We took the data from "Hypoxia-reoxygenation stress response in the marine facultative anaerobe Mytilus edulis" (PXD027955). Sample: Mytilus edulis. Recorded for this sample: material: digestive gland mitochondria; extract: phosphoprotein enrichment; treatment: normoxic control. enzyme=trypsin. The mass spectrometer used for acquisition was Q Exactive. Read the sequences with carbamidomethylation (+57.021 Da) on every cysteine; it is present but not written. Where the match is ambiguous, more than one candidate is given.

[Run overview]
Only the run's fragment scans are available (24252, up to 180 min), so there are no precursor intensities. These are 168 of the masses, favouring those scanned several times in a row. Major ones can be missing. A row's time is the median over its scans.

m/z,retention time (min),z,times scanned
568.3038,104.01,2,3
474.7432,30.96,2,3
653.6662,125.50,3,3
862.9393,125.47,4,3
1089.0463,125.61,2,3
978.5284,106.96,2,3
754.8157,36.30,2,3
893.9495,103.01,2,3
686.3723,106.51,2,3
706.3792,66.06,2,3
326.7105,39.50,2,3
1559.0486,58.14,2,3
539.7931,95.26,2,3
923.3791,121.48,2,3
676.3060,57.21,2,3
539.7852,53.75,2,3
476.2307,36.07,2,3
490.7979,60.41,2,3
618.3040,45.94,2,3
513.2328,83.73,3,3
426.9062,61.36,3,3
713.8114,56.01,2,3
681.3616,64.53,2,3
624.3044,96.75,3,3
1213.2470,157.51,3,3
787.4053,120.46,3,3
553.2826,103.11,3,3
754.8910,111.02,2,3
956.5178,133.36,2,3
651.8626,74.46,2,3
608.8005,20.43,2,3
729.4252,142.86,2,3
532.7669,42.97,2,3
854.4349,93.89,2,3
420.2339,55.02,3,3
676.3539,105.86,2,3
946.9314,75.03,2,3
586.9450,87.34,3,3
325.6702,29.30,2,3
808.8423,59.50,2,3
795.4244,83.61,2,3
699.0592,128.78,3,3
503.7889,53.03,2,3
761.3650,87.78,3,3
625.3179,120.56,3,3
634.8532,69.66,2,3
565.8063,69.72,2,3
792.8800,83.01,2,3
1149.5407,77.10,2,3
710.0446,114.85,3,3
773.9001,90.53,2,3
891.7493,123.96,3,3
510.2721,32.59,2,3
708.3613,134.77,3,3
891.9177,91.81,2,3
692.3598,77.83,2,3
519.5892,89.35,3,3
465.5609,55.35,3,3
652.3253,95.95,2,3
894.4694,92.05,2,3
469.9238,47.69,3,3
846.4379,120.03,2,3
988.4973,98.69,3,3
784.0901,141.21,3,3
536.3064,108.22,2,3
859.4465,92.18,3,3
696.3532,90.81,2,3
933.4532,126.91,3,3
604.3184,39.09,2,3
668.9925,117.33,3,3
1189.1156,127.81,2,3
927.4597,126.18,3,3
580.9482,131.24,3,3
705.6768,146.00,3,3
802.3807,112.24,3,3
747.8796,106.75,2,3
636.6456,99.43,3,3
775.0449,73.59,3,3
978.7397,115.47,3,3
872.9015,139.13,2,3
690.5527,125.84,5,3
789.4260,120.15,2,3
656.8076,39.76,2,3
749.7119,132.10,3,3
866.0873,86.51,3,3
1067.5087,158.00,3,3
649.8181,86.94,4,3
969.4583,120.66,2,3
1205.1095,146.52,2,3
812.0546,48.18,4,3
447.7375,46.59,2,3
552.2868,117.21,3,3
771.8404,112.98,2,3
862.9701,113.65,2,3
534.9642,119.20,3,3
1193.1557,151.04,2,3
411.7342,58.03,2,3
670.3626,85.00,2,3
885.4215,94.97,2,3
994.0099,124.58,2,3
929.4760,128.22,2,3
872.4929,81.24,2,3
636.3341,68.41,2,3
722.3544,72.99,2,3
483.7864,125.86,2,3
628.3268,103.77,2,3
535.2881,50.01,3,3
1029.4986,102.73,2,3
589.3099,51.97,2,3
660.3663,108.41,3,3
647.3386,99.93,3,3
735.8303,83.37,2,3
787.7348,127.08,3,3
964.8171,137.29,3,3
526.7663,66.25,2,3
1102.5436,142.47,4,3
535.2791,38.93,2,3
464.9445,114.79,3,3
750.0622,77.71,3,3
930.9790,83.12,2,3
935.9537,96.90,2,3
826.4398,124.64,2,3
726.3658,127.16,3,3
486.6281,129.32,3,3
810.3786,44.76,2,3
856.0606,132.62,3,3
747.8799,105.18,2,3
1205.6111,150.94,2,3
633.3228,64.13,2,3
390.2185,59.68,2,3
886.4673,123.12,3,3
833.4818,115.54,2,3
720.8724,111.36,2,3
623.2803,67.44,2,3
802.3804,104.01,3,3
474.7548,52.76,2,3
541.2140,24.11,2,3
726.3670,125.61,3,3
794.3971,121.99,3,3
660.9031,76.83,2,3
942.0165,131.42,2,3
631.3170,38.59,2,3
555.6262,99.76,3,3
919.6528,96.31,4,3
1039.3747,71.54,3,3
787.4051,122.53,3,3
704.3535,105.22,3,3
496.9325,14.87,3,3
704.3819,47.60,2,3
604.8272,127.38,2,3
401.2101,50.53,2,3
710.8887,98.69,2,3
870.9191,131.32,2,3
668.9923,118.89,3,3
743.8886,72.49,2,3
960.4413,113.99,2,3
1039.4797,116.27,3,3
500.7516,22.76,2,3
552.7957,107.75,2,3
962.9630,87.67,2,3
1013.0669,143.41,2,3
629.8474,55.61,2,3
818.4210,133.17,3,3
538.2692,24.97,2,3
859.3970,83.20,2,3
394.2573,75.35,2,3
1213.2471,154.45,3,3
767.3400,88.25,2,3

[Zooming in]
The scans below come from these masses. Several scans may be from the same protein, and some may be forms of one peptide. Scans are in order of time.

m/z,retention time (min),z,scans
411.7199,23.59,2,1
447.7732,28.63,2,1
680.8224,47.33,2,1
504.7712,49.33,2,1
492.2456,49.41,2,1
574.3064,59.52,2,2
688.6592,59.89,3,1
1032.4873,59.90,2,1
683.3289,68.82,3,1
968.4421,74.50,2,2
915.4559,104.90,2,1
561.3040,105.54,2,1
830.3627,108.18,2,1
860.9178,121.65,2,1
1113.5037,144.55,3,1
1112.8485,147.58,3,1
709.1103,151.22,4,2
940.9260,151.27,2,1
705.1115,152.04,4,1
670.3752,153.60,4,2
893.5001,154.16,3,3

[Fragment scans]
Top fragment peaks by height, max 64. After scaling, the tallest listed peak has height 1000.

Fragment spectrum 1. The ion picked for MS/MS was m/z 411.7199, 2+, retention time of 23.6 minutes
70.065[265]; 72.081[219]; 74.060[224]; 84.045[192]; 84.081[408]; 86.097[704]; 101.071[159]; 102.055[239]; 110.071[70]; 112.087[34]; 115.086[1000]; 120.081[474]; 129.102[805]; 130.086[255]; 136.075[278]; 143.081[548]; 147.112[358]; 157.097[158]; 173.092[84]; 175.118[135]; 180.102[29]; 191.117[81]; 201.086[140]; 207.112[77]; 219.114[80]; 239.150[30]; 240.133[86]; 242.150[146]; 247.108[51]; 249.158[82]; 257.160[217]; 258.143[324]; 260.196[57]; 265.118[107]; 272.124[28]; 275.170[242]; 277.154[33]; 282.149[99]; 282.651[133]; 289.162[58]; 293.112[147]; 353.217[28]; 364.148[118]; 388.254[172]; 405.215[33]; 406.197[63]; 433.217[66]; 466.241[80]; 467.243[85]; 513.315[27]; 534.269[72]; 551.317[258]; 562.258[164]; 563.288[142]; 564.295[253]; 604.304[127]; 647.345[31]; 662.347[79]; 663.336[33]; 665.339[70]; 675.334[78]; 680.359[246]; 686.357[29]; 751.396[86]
Annotation:
  147.112 y1
  275.170 y2
  388.254 y3
  551.317 y4
  680.359 y5
  751.396 y6
  143.081 b2
  272.124 b3
  129.102 y1-H2O
  130.086 y1-NH3
  257.160 y2-H2O
  258.143 y2-NH3
  662.347 y5-H2O
  663.336 y5-NH3
  115.086 a2
  173.092 internal-AE-CO
  201.086 internal-AE
  242.150 internal-LQ
  249.158 internal-YL-CO
  265.118 internal-EY-CO
  277.154 internal-YL
  293.112 internal-EY
  364.148 internal-AEY
  405.215 internal-YLQ
  406.197 internal-EYL
  84.045 imm. E-H2O
  84.081 imm. K-NH3
  86.097 imm. L/I
  101.071 imm. Q
  102.055 imm. E
  136.075 imm. Y
Peptide call: AAEYLQK 99%
From: Actin-modulator (MEDL_13851, A0A8S3QXW2)

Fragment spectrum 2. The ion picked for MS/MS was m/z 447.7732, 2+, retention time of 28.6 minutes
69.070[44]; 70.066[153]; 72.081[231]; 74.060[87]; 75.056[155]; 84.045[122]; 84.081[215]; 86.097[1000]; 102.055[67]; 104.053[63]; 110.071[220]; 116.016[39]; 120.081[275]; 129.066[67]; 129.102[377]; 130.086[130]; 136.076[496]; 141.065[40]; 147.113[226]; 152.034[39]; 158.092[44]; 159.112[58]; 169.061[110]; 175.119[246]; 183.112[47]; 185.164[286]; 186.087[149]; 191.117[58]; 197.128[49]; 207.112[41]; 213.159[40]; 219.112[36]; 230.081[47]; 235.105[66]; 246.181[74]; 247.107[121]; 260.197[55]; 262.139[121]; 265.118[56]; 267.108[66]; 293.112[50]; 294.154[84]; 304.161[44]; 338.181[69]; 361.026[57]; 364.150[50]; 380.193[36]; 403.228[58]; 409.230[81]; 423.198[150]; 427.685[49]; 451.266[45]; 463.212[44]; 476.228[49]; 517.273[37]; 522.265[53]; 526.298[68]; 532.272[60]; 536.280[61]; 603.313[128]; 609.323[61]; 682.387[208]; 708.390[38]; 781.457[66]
Annotation:
  147.113 y1
  260.197 y2
  526.298 y4
  682.387 y6
  781.457 y7
  213.159 b2
  129.102 y1-H2O
  130.086 y1-NH3
  185.164 a2
  294.154 internal-GVH
  380.193 internal-HEI
  423.198 internal-GVHE
  72.081 imm. V
  84.045 imm. E-H2O
  84.081 imm. K-NH3
  86.097 imm. L/I
  102.055 imm. E
  110.071 imm. H
Peptide call: IVGVHEIK 99%
From: MRPS35 (MEDL_56066, A0A8S3UMS9)

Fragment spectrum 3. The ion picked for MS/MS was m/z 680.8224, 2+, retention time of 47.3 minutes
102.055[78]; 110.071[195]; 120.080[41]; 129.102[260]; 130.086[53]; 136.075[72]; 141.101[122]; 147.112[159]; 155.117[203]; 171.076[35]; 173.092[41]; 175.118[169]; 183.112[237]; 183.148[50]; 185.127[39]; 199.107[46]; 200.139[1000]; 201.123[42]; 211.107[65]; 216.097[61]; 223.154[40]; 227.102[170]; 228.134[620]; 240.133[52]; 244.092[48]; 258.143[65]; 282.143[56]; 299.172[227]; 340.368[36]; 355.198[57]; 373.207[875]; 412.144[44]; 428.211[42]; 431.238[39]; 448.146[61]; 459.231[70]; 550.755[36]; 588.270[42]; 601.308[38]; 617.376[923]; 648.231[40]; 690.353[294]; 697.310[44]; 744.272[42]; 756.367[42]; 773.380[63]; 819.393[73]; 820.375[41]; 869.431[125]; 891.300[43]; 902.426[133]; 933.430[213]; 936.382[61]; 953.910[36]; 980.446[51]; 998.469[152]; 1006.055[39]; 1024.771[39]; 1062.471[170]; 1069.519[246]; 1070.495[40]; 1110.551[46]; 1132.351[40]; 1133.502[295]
Annotation:
  147.112 y1
  373.207 y3
  690.353 y6
  819.393 y7
  933.430 y8
  1062.471 y9
  1133.502 y10
  228.134 b2
  299.172 b3
  428.211 b4
  129.102 y1-H2O
  130.086 y1-NH3
  258.143 y2-H2O
  355.198 y3-H2O
  869.431 y8-CH4SO
  998.469 y9-CH4SO
  1069.519 y10-CH4SO
  211.107 b2-NH3
  282.143 b3-NH3
  200.139 a2
  185.127 internal-LA
  199.107 internal-PE-CO
  216.097 internal-EN-CO
  227.102 internal-PE
  244.092 internal-EN
  448.146 internal-NEGM[+15.9949]
  102.055 imm. E
Peptide call: NLAENEGM[+15.9949]IPEK 99%
From: MRPS35 (MEDL_56066, A0A8S3UMS9)

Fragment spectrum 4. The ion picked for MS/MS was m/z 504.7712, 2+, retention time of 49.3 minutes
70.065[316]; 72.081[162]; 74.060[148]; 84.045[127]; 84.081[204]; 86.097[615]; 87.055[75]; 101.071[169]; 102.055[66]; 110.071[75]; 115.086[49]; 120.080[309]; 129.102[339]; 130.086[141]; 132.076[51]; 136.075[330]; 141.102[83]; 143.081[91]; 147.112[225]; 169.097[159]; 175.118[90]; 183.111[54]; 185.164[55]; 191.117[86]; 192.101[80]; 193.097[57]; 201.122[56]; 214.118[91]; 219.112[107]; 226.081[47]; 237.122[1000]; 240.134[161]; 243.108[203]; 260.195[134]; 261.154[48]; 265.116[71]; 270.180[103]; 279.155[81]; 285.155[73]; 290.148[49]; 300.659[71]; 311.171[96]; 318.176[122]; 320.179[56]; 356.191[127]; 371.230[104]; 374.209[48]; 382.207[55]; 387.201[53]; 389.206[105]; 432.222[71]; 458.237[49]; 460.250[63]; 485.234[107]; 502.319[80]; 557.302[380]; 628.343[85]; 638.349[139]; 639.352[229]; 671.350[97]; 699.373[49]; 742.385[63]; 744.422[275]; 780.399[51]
Annotation:
  147.112 y1
  260.195 y2
  502.319 y4
  744.422 y6
  265.116 b2
  129.102 y1-H2O
  130.086 y1-NH3
  371.230 y3-H2O
  74.060 a1
  237.122 a2
  356.191 internal-NQI
  485.234 internal-NQIE
  84.045 imm. E-H2O
  84.081 imm. K-NH3
  86.097 imm. L/I
  87.055 imm. N
  101.071 imm. Q
  102.055 imm. E
  136.075 imm. Y
Peptide call: TYNQIELK 98%
From: USH1C (MEDL_51207, A0A8S3TXQ9)

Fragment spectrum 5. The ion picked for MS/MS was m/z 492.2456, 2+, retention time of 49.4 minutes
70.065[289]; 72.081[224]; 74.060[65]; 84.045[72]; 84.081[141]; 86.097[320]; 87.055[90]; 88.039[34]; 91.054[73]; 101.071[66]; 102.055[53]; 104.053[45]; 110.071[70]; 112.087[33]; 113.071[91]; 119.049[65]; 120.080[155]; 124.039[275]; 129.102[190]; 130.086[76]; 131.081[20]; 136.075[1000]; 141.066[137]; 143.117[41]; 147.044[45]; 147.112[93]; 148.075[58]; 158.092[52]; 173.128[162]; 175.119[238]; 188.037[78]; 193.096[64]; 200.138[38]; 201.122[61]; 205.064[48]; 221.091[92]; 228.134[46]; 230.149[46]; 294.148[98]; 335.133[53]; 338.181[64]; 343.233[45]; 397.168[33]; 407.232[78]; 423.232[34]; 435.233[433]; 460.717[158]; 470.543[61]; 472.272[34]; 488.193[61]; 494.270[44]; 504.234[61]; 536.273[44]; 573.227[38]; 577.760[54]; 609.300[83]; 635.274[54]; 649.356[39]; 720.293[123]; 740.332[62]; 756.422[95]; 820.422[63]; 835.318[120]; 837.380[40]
Annotation:
  147.112 y1
  294.148 y2
  407.232 y3
  536.273 y4
  649.356 y5
  820.422 y7
  221.091 b2
  335.133 b3
  837.380 b7
  129.102 y1-H2O
  130.086 y1-NH3
  230.149 y2-CH4SO
  343.233 y3-CH4SO
  472.272 y4-CH4SO
  756.422 y7-CH4SO
  193.096 a2
  84.045 imm. E-H2O
  84.081 imm. K-NH3
  86.097 imm. L/I
  87.055 imm. N
  102.055 imm. E
  104.053 imm. M
  136.075 imm. Y
Peptide call: YGNLELM[+15.9949]K 99%
From: MRPS35 (MEDL_56066, A0A8S3UMS9)

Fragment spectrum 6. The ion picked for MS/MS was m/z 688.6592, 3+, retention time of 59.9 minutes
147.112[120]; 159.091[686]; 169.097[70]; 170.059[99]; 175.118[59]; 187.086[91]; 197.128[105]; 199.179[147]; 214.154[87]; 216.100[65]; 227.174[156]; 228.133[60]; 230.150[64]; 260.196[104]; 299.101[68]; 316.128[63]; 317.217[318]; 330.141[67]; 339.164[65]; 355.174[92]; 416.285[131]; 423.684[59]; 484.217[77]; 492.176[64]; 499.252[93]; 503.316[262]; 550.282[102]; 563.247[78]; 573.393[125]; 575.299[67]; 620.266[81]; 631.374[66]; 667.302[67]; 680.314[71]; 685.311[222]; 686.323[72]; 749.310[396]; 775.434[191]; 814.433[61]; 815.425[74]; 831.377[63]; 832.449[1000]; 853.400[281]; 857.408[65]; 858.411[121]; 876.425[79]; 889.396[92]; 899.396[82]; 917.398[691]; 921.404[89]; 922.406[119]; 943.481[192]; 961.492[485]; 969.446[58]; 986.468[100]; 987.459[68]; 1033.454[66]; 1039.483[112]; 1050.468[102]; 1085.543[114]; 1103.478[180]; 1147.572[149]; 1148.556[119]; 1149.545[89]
Annotation:
  147.112 y1
  260.196 y2
  317.217 y3
  416.285 y4
  503.316 y5
  631.374 y6
  775.434 y8
  832.449 y9
  961.492 y10
  1147.572 y11
  563.247 b5
  620.266 b6
  749.310 b7
  423.684 b8(2+)
  917.398 b9
  1103.478 b10
  814.433 y9-H2O
  815.425 y9-NH3
  943.481 y10-H2O
  499.252 b5-CH4SO
  685.311 b7-CH4SO
  853.400 b9-CH4SO
  899.396 b9-H2O
  1039.483 b10-CH4SO
  230.150 a2
  169.097 internal-PA
  316.128 internal-WE
  330.141 internal-GSGQ
  355.174 internal-PAW
  484.217 internal-EPAW
  159.091 imm. W
Peptide call: KESAM[+15.9949]GEPAWEGSGQSVGLK 99%
From: Actin-modulator (MEDL_13851, A0A8S3QXW2)

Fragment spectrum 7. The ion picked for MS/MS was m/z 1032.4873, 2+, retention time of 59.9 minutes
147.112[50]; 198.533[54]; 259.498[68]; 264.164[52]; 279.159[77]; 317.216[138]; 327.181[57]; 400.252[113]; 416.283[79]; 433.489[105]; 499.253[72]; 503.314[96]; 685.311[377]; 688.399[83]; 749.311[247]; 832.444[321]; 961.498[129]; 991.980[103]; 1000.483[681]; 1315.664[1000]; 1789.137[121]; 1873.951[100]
The same neutral mass as scan 6, in a different charge state and at about the same time. Recurring here: scan 6's b7, y1, y3, y4, y5, y9 and y10.
Annotation:
  147.112 y1
  317.216 y3
  416.283 y4
  503.314 y5
  688.399 y7
  832.444 y9
  961.498 y10
  1315.664 y13
  749.311 b7
  685.311 b7-CH4SO
  1000.483 p-CH4SO(2+)
Peptide call: KESAM[+15.9949]GEPAWEGSGQSVGLK 90%
From: Actin-modulator (MEDL_13851, A0A8S3QXW2)

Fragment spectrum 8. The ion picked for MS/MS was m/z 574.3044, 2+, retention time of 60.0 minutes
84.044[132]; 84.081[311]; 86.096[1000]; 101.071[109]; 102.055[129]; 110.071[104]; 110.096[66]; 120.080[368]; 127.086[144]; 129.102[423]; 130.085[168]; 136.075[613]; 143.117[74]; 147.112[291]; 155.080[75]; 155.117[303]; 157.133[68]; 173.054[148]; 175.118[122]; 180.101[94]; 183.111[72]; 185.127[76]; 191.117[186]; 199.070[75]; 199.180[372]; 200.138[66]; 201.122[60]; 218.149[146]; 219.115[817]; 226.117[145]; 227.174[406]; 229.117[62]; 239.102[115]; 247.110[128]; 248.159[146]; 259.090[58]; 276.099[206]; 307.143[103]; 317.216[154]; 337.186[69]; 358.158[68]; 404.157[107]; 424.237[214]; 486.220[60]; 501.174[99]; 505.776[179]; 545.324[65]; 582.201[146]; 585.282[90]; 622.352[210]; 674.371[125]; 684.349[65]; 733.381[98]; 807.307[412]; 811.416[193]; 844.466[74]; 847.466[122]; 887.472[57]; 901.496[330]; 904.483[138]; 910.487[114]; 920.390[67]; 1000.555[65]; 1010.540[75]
Annotation:
  147.112 y1
  218.149 y2
  317.216 y3
  545.324 y5
  674.371 y6
  844.466 y8
  901.496 y9
  1000.555 y10
  247.110 b2
  129.102 y1-H2O
  130.085 y1-NH3
  200.138 y2-H2O
  201.122 y2-NH3
  183.111 b2-CH4SO
  219.115 a2
  358.158 internal-EEV
  84.044 imm. E-H2O
  84.081 imm. K-NH3
  86.096 imm. L/I
  102.055 imm. E
Peptide call: M[+15.9949]VGGIEEVVAK 99%
From: ATP synthase subunit beta (MEDL_31158, A0A8S3S6H1)

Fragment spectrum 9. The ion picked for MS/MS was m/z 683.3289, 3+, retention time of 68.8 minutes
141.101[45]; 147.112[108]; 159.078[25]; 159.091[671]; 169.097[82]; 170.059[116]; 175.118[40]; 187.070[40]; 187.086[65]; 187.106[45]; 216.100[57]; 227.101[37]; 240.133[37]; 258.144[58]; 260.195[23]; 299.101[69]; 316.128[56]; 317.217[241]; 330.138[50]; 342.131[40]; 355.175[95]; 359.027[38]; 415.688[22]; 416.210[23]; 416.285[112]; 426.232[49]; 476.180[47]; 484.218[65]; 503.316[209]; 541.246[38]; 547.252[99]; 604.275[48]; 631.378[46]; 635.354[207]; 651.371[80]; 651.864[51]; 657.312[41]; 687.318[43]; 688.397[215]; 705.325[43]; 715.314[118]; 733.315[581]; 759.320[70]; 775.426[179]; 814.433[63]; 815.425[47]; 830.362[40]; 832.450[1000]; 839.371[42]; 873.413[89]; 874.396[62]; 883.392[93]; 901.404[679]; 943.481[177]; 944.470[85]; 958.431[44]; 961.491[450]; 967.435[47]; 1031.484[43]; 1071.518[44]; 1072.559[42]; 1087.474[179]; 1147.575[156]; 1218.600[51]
Compared with scan 6, this peptide measures about 15.99 Da lighter. The peaks in common include scan 6's y3, y4, y5, y6, y8, y9, y10 and y11. Shifted by that mass, divided by the ion's charge: scan 6's b5 to 547.252, b6 to 604.275, b7 to 733.315, b8(2+) to 415.688, b9 to 901.404.
Annotation:
  147.112 y1
  260.195 y2
  317.217 y3
  416.285 y4
  503.316 y5
  631.378 y6
  688.397 y7
  775.426 y8
  832.450 y9
  961.491 y10
  1147.575 y11
  1218.600 y12
  258.144 b2
  416.210 b4
  547.252 b5
  604.275 b6
  733.315 b7
  830.362 b8
  415.688 b8(2+)
  901.404 b9
  1087.474 b10
  814.433 y9-H2O
  815.425 y9-NH3
  943.481 y10-H2O
  944.470 y10-NH3
  240.133 b2-H2O
  883.392 b9-H2O
  705.325 a7
  873.413 a9
  141.101 internal-PA-CO
  159.078 internal-SA
  169.097 internal-PA
  187.070 internal-GE
  187.106 internal-SV
  227.101 internal-EP
  316.128 internal-WE
  330.138 internal-GSGQ
  355.175 internal-PAW
  484.218 internal-EPAW
  159.091 imm. W
Peptide call: KESAMGEPAWEGSGQSVGLK 99%
From: Actin-modulator (MEDL_13851, A0A8S3QXW2)

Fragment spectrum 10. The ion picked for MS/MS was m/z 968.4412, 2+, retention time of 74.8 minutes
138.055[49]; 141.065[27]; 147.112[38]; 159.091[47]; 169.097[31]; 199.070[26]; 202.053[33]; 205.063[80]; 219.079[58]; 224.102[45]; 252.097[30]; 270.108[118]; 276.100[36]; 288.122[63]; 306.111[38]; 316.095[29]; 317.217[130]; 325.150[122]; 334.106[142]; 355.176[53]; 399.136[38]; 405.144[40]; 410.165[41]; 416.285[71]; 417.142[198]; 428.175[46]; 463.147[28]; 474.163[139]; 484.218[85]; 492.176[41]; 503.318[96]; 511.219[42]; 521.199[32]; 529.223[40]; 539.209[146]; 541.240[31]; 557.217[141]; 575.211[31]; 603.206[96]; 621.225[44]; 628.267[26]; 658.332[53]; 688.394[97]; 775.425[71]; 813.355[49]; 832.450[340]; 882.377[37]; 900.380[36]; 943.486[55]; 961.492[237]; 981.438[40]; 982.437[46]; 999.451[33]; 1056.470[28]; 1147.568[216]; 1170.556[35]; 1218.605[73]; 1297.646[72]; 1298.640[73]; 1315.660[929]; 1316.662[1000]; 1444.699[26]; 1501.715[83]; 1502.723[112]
Relative to scan 6, this peptide measures about 128.09 Da lighter. The peaks in common include that scan's y1, y3, y4, y5, y8, y9, y10 and y11. Shifted by that mass: that scan's b6 to 492.176 (b5 here).
Annotation:
  147.112 y1
  317.217 y3
  416.285 y4
  503.318 y5
  688.394 y7
  775.425 y8
  832.450 y9
  961.492 y10
  1147.568 y11
  1218.605 y12
  1315.660 y13
  658.332 y13(2+)
  1444.699 y14
  1501.715 y15
  288.122 b3
  492.176 b5
  943.486 y10-H2O
  1297.646 y13-H2O
  1298.640 y13-NH3
  199.070 b2-H2O
  270.108 b3-H2O
  417.142 b4-H2O
  428.175 b5-CH4SO
  474.163 b5-H2O
  557.217 b6-CH4SO
  603.206 b6-H2O
  169.097 internal-PA
  205.063 internal-M[+15.9949]G
  219.079 internal-AM[+15.9949]
  276.100 internal-AM[+15.9949]G
  306.111 internal-SAM[+15.9949]
  316.095 internal-M[+15.9949]GE-H2O
  334.106 internal-M[+15.9949]GE
  355.176 internal-PAW
  405.144 internal-AM[+15.9949]GE
  484.218 internal-EPAW
  541.240 internal-PAWEG
  628.267 internal-PAWEGS
  159.091 imm. W
  1316.662 y13+i
  1502.723 y15+i
Peptide call: ESAM[+15.9949]GEPAWEGSGQSVGLK 99%
From: Actin-modulator (MEDL_13851, A0A8S3QXW2)

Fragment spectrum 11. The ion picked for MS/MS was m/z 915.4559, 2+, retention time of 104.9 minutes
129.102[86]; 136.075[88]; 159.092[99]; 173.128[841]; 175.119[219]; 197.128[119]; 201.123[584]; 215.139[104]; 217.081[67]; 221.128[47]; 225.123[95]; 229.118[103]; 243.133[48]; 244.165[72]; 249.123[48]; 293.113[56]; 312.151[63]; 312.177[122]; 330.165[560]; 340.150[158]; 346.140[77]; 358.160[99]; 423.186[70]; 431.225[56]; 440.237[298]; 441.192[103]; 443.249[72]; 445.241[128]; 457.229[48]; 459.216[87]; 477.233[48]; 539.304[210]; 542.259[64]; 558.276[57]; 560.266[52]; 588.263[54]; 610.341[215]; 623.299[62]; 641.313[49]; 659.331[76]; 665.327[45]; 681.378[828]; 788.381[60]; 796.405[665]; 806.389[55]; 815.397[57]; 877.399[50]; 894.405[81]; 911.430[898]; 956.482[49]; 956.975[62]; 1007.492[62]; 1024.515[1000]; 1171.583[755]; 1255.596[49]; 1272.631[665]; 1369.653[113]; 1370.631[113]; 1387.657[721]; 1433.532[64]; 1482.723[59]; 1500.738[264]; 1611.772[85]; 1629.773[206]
Annotation:
  175.119 y1
  312.177 y2
  440.237 y3
  539.304 y4
  610.341 y5
  681.378 y6
  796.405 y7
  911.430 y8
  1024.515 y9
  1171.583 y10
  1272.631 y11
  1387.657 y12
  1500.738 y13
  1629.773 y14
  815.397 y14(2+)
  201.123 b2
  330.165 b3
  443.249 b4
  558.276 b5
  806.389 b7
  894.405 y8-NH3
  1007.492 y9-NH3
  1255.596 y11-NH3
  1369.653 y12-H2O
  1370.631 y12-NH3
  1482.723 y13-H2O
  1611.772 y14-H2O
  312.151 b3-H2O
  641.313 b6-H2O
  788.381 b7-H2O
  173.128 a2
  215.139 internal-EL-CO
  217.081 internal-DT
  221.128 internal-TF-CO
  225.123 internal-EL-H2O
  229.118 internal-VE
  243.133 internal-EL
  249.123 internal-TF
  340.150 internal-ELD-H2O
  358.160 internal-ELD
  457.229 internal-VELD
  477.233 internal-LDTF
Peptide call: TVELDTFLDDAAVQHR 99%
From: Actin-modulator (MEDL_13851, A0A8S3QXW2)

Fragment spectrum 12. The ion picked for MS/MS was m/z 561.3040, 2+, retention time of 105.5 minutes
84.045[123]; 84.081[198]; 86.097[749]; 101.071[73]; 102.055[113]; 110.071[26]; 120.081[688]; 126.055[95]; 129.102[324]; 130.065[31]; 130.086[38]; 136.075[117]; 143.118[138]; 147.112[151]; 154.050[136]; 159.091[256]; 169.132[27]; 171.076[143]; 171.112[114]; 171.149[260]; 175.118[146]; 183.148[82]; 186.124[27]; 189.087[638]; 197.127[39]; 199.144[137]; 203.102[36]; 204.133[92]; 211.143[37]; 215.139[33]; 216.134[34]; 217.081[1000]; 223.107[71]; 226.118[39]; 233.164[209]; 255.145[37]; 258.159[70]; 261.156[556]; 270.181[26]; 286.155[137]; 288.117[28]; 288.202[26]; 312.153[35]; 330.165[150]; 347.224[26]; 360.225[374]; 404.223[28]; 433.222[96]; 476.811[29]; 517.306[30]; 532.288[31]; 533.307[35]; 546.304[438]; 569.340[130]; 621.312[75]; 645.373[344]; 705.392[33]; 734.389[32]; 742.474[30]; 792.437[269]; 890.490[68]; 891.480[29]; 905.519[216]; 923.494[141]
Annotation:
  147.112 y1
  204.133 y2
  261.156 y3
  360.225 y4
  546.304 y5
  645.373 y6
  792.437 y7
  905.519 y8
  217.081 b2
  330.165 b3
  129.102 y1-H2O
  130.086 y1-NH3
  186.124 y2-H2O
  312.153 b3-H2O
  189.087 a2
  258.159 internal-VW-CO
  286.155 internal-VW
  433.222 internal-FVW
  532.288 internal-FVWV
  84.045 imm. E-H2O
  84.081 imm. K-NH3
  86.097 imm. L/I
  102.055 imm. E
  120.081 imm. F
  159.091 imm. W
Peptide call: SELFVWVGGK 99%
From: Actin-modulator (MEDL_13851, A0A8S3QXW2)

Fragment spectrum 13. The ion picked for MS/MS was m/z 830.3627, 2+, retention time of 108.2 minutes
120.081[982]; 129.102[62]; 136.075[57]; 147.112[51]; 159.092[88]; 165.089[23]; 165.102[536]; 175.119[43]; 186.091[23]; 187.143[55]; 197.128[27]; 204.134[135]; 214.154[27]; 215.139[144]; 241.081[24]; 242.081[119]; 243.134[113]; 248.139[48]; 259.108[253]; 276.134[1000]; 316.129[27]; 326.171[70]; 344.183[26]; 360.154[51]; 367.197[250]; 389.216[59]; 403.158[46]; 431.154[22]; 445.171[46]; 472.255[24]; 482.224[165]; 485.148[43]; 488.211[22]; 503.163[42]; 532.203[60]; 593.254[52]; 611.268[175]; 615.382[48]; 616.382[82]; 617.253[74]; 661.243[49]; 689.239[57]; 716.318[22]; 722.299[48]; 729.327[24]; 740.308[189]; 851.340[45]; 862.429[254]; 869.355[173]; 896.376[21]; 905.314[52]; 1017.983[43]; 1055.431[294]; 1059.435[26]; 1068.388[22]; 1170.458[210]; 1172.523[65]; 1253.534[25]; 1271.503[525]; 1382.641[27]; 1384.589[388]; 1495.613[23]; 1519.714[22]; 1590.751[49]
Annotation:
  147.112 y1
  204.134 y2
  367.197 y3
  482.224 y4
  611.268 y5
  740.308 y6
  869.355 y7
  1055.431 y8
  1170.458 y9
  1271.503 y10
  1384.589 y11
  276.134 b2
  389.216 b3
  129.102 y1-H2O
  593.254 y5-H2O
  722.299 y6-H2O
  851.340 y7-H2O
  259.108 b2-NH3
  472.255 b4-H2O
  248.139 a2
  187.143 internal-IT-CO
  197.128 internal-IT-H2O
  215.139 internal-IT
  316.129 internal-WE
  403.158 internal-TDW
  431.154 internal-DWE
  445.171 internal-WEE
  503.163 internal-EEED
  532.203 internal-TDWE
  120.081 imm. F
  136.075 imm. Y
  159.092 imm. W
Peptide call: FQITDWEEEDYGK 99%
From: Actin-modulator (MEDL_13851, A0A8S3QXW2)

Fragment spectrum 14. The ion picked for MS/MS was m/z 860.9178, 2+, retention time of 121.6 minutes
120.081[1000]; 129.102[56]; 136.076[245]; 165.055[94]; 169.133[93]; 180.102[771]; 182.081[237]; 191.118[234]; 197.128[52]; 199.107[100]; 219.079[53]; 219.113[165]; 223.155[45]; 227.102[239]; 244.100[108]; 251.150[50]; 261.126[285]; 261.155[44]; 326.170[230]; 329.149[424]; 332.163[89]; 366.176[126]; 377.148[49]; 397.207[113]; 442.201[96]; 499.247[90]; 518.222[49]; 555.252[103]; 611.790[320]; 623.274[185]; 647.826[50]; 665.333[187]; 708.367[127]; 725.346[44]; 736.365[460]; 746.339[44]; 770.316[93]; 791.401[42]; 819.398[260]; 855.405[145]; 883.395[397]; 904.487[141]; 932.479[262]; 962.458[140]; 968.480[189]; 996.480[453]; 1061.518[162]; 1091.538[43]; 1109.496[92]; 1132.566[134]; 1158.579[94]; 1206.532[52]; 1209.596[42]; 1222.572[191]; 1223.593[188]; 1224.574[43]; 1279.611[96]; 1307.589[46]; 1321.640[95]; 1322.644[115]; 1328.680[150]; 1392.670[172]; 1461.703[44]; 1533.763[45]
Annotation:
  182.081 y1
  329.149 y2
  725.346 y6
  261.126 b2
  332.163 b3
  518.222 b5
  746.339 b7
  883.395 b8
  442.201 b8(2+)
  996.480 b9
  1222.572 b11
  611.790 b11(2+)
  1321.640 b12
  1392.670 b13
  197.128 b2-CH4SO
  819.398 b8-CH4SO
  932.479 b9-CH4SO
  1158.579 b11-CH4SO
  1328.680 b13-CH4SO
  855.405 a8
  968.480 a9
  326.170 internal-PEV
  366.176 internal-LDH
  397.207 internal-PEVA
  120.081 imm. F
  136.076 imm. Y
  1322.644 b12+i
Peptide call: IM[+15.9949]AGELDHLPEVAFY 99%
From: ATP synthase subunit beta (MEDL_31158, A0A8S3S6H1)

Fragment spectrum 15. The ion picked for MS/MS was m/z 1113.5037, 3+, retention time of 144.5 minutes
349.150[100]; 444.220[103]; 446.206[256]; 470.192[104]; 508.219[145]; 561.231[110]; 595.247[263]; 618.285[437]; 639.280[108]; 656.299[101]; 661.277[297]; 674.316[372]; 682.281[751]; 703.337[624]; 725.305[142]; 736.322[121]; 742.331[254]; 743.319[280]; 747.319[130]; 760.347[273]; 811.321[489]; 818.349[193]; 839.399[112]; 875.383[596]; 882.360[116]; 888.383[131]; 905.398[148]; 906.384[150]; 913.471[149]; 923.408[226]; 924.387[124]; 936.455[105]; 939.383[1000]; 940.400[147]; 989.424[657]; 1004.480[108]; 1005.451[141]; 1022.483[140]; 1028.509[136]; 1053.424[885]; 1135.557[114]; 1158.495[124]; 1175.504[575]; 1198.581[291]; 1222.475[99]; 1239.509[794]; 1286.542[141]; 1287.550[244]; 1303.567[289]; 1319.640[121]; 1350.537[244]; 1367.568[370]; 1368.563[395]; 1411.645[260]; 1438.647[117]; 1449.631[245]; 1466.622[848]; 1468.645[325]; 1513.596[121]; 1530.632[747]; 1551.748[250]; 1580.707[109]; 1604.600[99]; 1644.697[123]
Annotation:
  508.219 y4
  595.247 y5
  682.281 y6
  811.321 y7
  882.360 y8
  939.383 y9
  470.192 y9(2+)
  1053.424 y10
  1239.509 y11
  1367.568 y12
  1530.632 y13
  661.277 b7
  760.347 b8
  923.408 b9
  1022.483 b10
  1135.557 b11
  444.220 y4-CH4SO
  618.285 y6-CH4SO
  875.383 y9-CH4SO
  989.424 y10-CH4SO
  1175.504 y11-CH4SO
  1222.475 y11-NH3
  1303.567 y12-CH4SO
  1350.537 y12-NH3
  1466.622 y13-CH4SO
  1513.596 y13-NH3
  742.331 b8-H2O
  743.319 b8-NH3
  905.398 b9-H2O
  906.384 b9-NH3
  1004.480 b10-H2O
  1005.451 b10-NH3
  446.206 internal-LGM[+15.9949]Q
  1368.563 y12+i
Peptide call: SSLNSGDVYVLDLGM[+15.9949]QIYQWNGAESSGM[+15.9949]ER 99%
From: Actin-modulator (MEDL_13851, A0A8S3QXW2)

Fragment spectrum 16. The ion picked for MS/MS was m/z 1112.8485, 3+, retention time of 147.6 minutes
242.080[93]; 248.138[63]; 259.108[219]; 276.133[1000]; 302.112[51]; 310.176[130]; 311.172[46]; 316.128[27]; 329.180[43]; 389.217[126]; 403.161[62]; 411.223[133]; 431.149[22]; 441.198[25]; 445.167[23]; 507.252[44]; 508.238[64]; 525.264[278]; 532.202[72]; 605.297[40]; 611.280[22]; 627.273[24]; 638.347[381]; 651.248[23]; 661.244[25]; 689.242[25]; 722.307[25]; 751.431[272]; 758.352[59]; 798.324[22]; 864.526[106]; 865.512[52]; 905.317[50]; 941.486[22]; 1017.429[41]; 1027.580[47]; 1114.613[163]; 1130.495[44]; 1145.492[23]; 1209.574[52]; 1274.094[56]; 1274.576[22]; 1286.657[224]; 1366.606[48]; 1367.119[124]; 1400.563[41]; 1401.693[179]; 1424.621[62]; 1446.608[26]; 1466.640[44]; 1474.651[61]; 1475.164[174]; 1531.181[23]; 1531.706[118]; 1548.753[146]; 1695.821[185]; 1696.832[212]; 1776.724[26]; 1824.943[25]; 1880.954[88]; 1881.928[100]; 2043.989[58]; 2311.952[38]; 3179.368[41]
Relative to scan 13, this peptide measures about 1676.81 Da heavier. Shared peaks include that scan's b2 and b3. Moved by the same mass: scan 13's y2 to 1880.954 (y16 here), y3 to 2043.989 (y17 here).
Annotation:
  310.176 y2
  411.223 y3
  525.264 y4
  638.347 y5
  751.431 y6
  864.526 y7
  1027.580 y8
  1114.613 y9
  1286.657 y11
  1401.693 y12
  1548.753 y13
  1695.821 y14
  1880.954 y16
  2043.989 y17
  1366.606 y22(2+)
  1474.651 y24(2+)
  1531.181 y25(2+)
  276.133 b2
  389.217 b3
  605.297 b5
  507.252 y4-H2O
  508.238 y4-NH3
  1531.706 y13-NH3
  259.108 b2-NH3
  1017.429 b16-NH3(2+)
  248.138 a2
  302.112 internal-DW
  311.172 internal-LNT-H2O
  316.128 internal-WE
  329.180 internal-LNT
  403.161 internal-TDW
  445.167 internal-WEE
  532.202 internal-TDWE
  1367.119 y22(2+)+i
  1475.164 y24(2+)+i
  1696.832 y14+i
Peptide call: FQITDWEEEDYGKFFDGDSYIILNTYK 99%
From: Actin-modulator (MEDL_13851, A0A8S3QXW2)

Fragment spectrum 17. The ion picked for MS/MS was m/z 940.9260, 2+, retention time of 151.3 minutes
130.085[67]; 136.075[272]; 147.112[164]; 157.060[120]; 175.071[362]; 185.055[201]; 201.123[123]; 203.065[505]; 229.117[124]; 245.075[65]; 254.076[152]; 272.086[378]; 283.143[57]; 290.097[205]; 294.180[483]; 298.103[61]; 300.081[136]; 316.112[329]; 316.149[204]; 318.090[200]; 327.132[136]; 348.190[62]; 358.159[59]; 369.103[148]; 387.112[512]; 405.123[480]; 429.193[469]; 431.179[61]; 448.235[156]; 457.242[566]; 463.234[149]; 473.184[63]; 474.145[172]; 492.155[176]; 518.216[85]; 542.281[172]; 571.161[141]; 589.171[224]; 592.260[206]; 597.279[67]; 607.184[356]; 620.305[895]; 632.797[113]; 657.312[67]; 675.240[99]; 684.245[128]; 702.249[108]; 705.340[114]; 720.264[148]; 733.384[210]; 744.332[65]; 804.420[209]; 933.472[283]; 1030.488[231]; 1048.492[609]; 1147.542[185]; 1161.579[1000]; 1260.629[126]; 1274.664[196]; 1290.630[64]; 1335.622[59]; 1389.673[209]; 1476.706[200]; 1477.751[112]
Annotation:
  147.112 y1
  294.180 y2
  457.242 y3
  620.305 y4
  733.384 y5
  804.420 y6
  933.472 y7
  1048.492 y8
  1161.579 y9
  1274.664 y10
  1476.706 y12
  203.065 b2
  290.097 b3
  405.123 b4
  492.155 b5
  607.184 b6
  720.264 b7
  130.085 y1-NH3
  1030.488 y8-H2O
  185.055 b2-H2O
  272.086 b3-H2O
  387.112 b4-H2O
  474.145 b5-H2O
  589.171 b6-H2O
  702.249 b7-H2O
  175.071 a2
  201.123 internal-DI-CO
  229.117 internal-DI
  245.075 internal-DE
  298.103 internal-DEA-H2O
  300.081 internal-DSD-H2O
  316.112 internal-DEA
  316.149 internal-SDI
  318.090 internal-DSD
  327.132 internal-YY
  348.190 internal-AIY
  358.159 internal-IDE
  429.193 internal-IDEA
  431.179 internal-DSDI
  136.075 imm. Y
Peptide call: DSSDSDIIDEAIYYFK 99%
From: Actin-related protein 2/3 complex subunit 3 (MEDL_48743, A0A8S3U2H8)

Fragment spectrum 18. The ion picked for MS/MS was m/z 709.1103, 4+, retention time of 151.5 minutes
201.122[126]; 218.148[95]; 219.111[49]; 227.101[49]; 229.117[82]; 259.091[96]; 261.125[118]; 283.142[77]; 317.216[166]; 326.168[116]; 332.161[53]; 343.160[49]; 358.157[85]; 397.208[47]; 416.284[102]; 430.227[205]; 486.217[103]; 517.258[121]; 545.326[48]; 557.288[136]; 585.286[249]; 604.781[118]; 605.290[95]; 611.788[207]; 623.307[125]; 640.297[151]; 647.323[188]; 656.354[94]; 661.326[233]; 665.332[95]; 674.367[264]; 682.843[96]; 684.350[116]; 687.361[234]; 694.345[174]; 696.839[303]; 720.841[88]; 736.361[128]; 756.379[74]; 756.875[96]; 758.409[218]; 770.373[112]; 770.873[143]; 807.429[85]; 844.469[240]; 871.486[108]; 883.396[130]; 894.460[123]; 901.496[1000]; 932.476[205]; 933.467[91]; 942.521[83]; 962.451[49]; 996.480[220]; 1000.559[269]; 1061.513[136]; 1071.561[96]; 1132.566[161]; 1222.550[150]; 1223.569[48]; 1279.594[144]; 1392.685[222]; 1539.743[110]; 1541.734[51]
Against scan 14, this peptide measures about 1112.59 Da heavier. Shared peaks include scan 14's b2, b3, b8, b9, b11(2+) and b13.
Annotation:
  218.148 y2
  317.216 y3
  416.284 y4
  545.326 y5
  674.367 y6
  844.469 y8
  901.496 y9
  1000.559 y10
  261.125 b2
  332.161 b3
  883.396 b8
  996.480 b9
  611.788 b11(2+)
  661.326 b12(2+)
  1392.685 b13
  696.839 b13(2+)
  1539.743 b14
  770.373 b14(2+)
  201.122 y2-NH3
  656.354 y6-H2O
  932.476 b9-CH4SO
  219.111 internal-AF
  227.101 internal-PE
  229.117 internal-LD
  259.091 internal-EE
  326.168 internal-PEV
  358.157 internal-ELD
  397.208 internal-PEVA
  770.873 b14(2+)+i
Peptide call: IM[+15.9949]AGELDHLPEVAFYMVGGIEEVVAK 99%
From: ATP synthase subunit beta (MEDL_31158, A0A8S3S6H1)

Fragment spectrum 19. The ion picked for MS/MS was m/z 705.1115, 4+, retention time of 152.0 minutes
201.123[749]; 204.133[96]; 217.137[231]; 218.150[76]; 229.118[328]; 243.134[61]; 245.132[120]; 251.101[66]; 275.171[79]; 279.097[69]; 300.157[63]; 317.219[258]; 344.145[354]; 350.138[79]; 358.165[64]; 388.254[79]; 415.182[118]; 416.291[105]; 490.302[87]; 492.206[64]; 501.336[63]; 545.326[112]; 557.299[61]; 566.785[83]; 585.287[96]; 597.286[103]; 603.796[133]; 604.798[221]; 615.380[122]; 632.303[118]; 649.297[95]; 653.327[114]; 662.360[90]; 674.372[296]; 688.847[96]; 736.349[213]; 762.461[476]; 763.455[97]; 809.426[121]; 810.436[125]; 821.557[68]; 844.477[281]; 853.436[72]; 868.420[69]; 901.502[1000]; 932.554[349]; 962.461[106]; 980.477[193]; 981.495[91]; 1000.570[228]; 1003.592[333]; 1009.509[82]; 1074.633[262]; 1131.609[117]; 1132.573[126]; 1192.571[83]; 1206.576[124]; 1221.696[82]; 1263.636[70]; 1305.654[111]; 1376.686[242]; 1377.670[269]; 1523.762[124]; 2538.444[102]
Compared with scan 18, this peptide measures about 16.00 Da lighter. The peaks in common include that scan's y2, y3, y4, y5, y6, y8, y9 and y10. Shifted by that mass, divided by the ion's charge: scan 18's b2 to 245.132, b9 to 980.477, b11(2+) to 603.796, b12(2+) to 653.327, b13 to 1376.686.
Annotation:
  218.150 y2
  317.219 y3
  416.291 y4
  545.326 y5
  674.372 y6
  844.477 y8
  901.502 y9
  1000.570 y10
  1131.609 y11
  245.132 b2
  980.477 b9
  1206.576 b11
  603.796 b11(2+)
  1305.654 b12
  653.327 b12(2+)
  1376.686 b13
  688.847 b13(2+)
  1523.762 b14
  201.123 y2-NH3
  557.299 y11-H2O(2+)
  1192.571 b22-H2O(2+)
  217.137 a2
  229.118 internal-LD
  243.134 internal-EL
  300.157 internal-GEL
  415.182 internal-GELD
Peptide call: IMAGELDHLPEVAFYMVGGIEEVVAK 99%
From: ATP synthase subunit beta (MEDL_31158, A0A8S3S6H1)

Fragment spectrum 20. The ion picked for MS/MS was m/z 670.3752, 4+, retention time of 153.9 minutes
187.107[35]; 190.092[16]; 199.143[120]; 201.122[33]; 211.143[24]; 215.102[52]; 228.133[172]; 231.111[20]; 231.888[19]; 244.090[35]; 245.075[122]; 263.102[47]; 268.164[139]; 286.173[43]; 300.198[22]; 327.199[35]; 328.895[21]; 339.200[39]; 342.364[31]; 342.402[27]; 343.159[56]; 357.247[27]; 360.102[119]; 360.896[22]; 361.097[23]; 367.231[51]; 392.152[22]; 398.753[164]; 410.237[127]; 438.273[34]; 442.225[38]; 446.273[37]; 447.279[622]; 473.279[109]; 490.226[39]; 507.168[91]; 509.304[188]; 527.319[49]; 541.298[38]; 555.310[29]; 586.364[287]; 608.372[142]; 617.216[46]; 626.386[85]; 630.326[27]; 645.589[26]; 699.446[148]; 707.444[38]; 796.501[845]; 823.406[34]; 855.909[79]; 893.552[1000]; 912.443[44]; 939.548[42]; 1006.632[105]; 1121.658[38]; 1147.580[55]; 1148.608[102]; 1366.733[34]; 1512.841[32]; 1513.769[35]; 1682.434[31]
Annotation:
  473.279 y4
  586.364 y5
  699.446 y6
  796.501 y7
  398.753 y7(2+)
  893.552 y8
  447.279 y8(2+)
  1006.632 y9
  1121.658 y10
  199.143 b2
  286.173 b3
  626.386 b7
  939.548 b10
  268.164 b3-H2O
  367.231 b4-H2O
  608.372 b7-H2O
  707.444 b8-H2O
  187.107 internal-VS
  211.143 internal-LP
  215.102 internal-VD
  228.133 internal-VQ
  245.075 internal-DE
  263.102 internal-FD
  327.199 internal-GAVV
  343.159 internal-DVQ
  360.102 internal-DED
  442.225 internal-VDVQ
  490.226 internal-DVQF
  507.168 internal-FDED
  509.304 internal-PILNA
Peptide call: VVSVIGAVVDVQFDEDLPPILNALR 90%
From: ATP synthase subunit beta (MEDL_31158, A0A8S3S6H1)

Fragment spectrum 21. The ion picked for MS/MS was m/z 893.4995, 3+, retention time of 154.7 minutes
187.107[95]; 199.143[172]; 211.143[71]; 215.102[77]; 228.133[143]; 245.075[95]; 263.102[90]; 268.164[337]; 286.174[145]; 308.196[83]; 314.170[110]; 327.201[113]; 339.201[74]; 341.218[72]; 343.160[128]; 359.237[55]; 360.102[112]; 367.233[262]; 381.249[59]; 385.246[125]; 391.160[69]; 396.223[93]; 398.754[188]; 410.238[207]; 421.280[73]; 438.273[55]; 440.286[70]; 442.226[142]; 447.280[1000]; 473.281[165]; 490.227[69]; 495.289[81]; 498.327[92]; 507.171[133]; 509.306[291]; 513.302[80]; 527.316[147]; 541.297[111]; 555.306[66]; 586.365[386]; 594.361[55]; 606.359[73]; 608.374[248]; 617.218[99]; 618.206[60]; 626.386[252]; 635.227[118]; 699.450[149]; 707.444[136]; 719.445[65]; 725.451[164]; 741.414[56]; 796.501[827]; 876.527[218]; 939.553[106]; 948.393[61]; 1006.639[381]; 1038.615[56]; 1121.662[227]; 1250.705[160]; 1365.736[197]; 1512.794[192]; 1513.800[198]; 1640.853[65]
The same neutral mass as scan 20, in a different charge state. The peaks in common include scan 20's y4, y5, y6, y7, y7(2+), y8(2+), y9 and y10.
Annotation:
  359.237 y3
  473.281 y4
  586.365 y5
  699.450 y6
  796.501 y7
  398.754 y7(2+)
  447.280 y8(2+)
  1006.639 y9
  1121.662 y10
  1250.705 y11
  1365.736 y12
  1512.794 y13
  1640.853 y14
  199.143 b2
  286.174 b3
  385.246 b4
  498.327 b5
  626.386 b7
  725.451 b8
  939.553 b10
  1038.615 b11
  876.527 y8-NH3
  268.164 b3-H2O
  367.233 b4-H2O
  608.374 b7-H2O
  707.444 b8-H2O
  187.107 internal-VS
  211.143 internal-LP
  215.102 internal-VD
  228.133 internal-VQ
  245.075 internal-DE
  263.102 internal-FD
  308.196 internal-LPP
  314.170 internal-VVD
  327.201 internal-GAVV
  341.218 internal-ILN
  343.160 internal-DVQ
  360.102 internal-DED
  391.160 internal-QFD
  421.280 internal-LPPI
  438.273 internal-PILN
  442.226 internal-VDVQ
  490.227 internal-DVQF
  507.171 internal-FDED
  509.306 internal-PILNA
  606.359 internal-PPILNA
  1513.800 y13+i
Peptide call: VVSVIGAVVDVQFDEDLPPILNALR 99%
From: ATP synthase subunit beta (MEDL_31158, A0A8S3S6H1)

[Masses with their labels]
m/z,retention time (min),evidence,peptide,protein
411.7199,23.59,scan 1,AAEYLQK,Actin-modulator (A0A8S3QXW2)
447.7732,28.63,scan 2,IVGVHEIK,MRPS35 (A0A8S3UMS9)
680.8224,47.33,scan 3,NLAENEGM[+15.9949]IPEK,MRPS35 (A0A8S3UMS9)
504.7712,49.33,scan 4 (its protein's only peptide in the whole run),TYNQIELK,USH1C (A0A8S3TXQ9) (rests on one peptide)
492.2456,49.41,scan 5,YGNLELM[+15.9949]K,MRPS35 (A0A8S3UMS9)
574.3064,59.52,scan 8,M[+15.9949]VGGIEEVVAK,ATP synthase subunit beta (A0A8S3S6H1)
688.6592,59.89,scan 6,KESAM[+15.9949]GEPAWEGSGQSVGLK,Actin-modulator (A0A8S3QXW2)
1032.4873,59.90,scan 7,KESAM[+15.9949]GEPAWEGSGQSVGLK,Actin-modulator (A0A8S3QXW2)
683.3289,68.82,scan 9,KESAMGEPAWEGSGQSVGLK,Actin-modulator (A0A8S3QXW2)
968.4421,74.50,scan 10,ESAM[+15.9949]GEPAWEGSGQSVGLK,Actin-modulator (A0A8S3QXW2)
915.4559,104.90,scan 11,TVELDTFLDDAAVQHR,Actin-modulator (A0A8S3QXW2)
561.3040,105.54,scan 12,SELFVWVGGK,Actin-modulator (A0A8S3QXW2)
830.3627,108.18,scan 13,FQITDWEEEDYGK,Actin-modulator (A0A8S3QXW2)
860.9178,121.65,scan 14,IM[+15.9949]AGELDHLPEVAFY,ATP synthase subunit beta (A0A8S3S6H1)
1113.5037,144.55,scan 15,SSLNSGDVYVLDLGM[+15.9949]QIYQWNGAESSGM[+15.9949]ER,Actin-modulator (A0A8S3QXW2)
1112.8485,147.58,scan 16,FQITDWEEEDYGKFFDGDSYIILNTYK,Actin-modulator (A0A8S3QXW2)
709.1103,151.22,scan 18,IM[+15.9949]AGELDHLPEVAFYMVGGIEEVVAK,ATP synthase subunit beta (A0A8S3S6H1)
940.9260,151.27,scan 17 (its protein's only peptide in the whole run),DSSDSDIIDEAIYYFK,Actin-related protein 2/3 complex subunit 3 (A0A8S3U2H8) (rests on one peptide)
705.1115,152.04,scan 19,IMAGELDHLPEVAFYMVGGIEEVVAK,ATP synthase subunit beta (A0A8S3S6H1)
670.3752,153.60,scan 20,VVSVIGAVVDVQFDEDLPPILNALR,ATP synthase subunit beta (A0A8S3S6H1)
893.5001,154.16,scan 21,VVSVIGAVVDVQFDEDLPPILNALR,ATP synthase subunit beta (A0A8S3S6H1)

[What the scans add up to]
- Scans 1, 6, 7, 9, 10, 11, 12, 13, 15 and 16: 8 peptides of Actin-modulator (MEDL_13851, A0A8S3QXW2). These scans cover residues 30-49, 56-82, 114-129, 188-217, 257-263 and 350-359 of its 404 residues.
- Scans 2, 3 and 5: 3 peptides of MRPS35 (MEDL_56066, A0A8S3UMS9). These scans cover residues 45-52 and 104-123 of its 310 residues.
- Scans 8, 14, 18, 19, 20 and 21: 4 peptides of ATP synthase subunit beta (MEDL_31158, A0A8S3S6H1). These scans cover residues 57-81 and 472-497 of its 506 residues.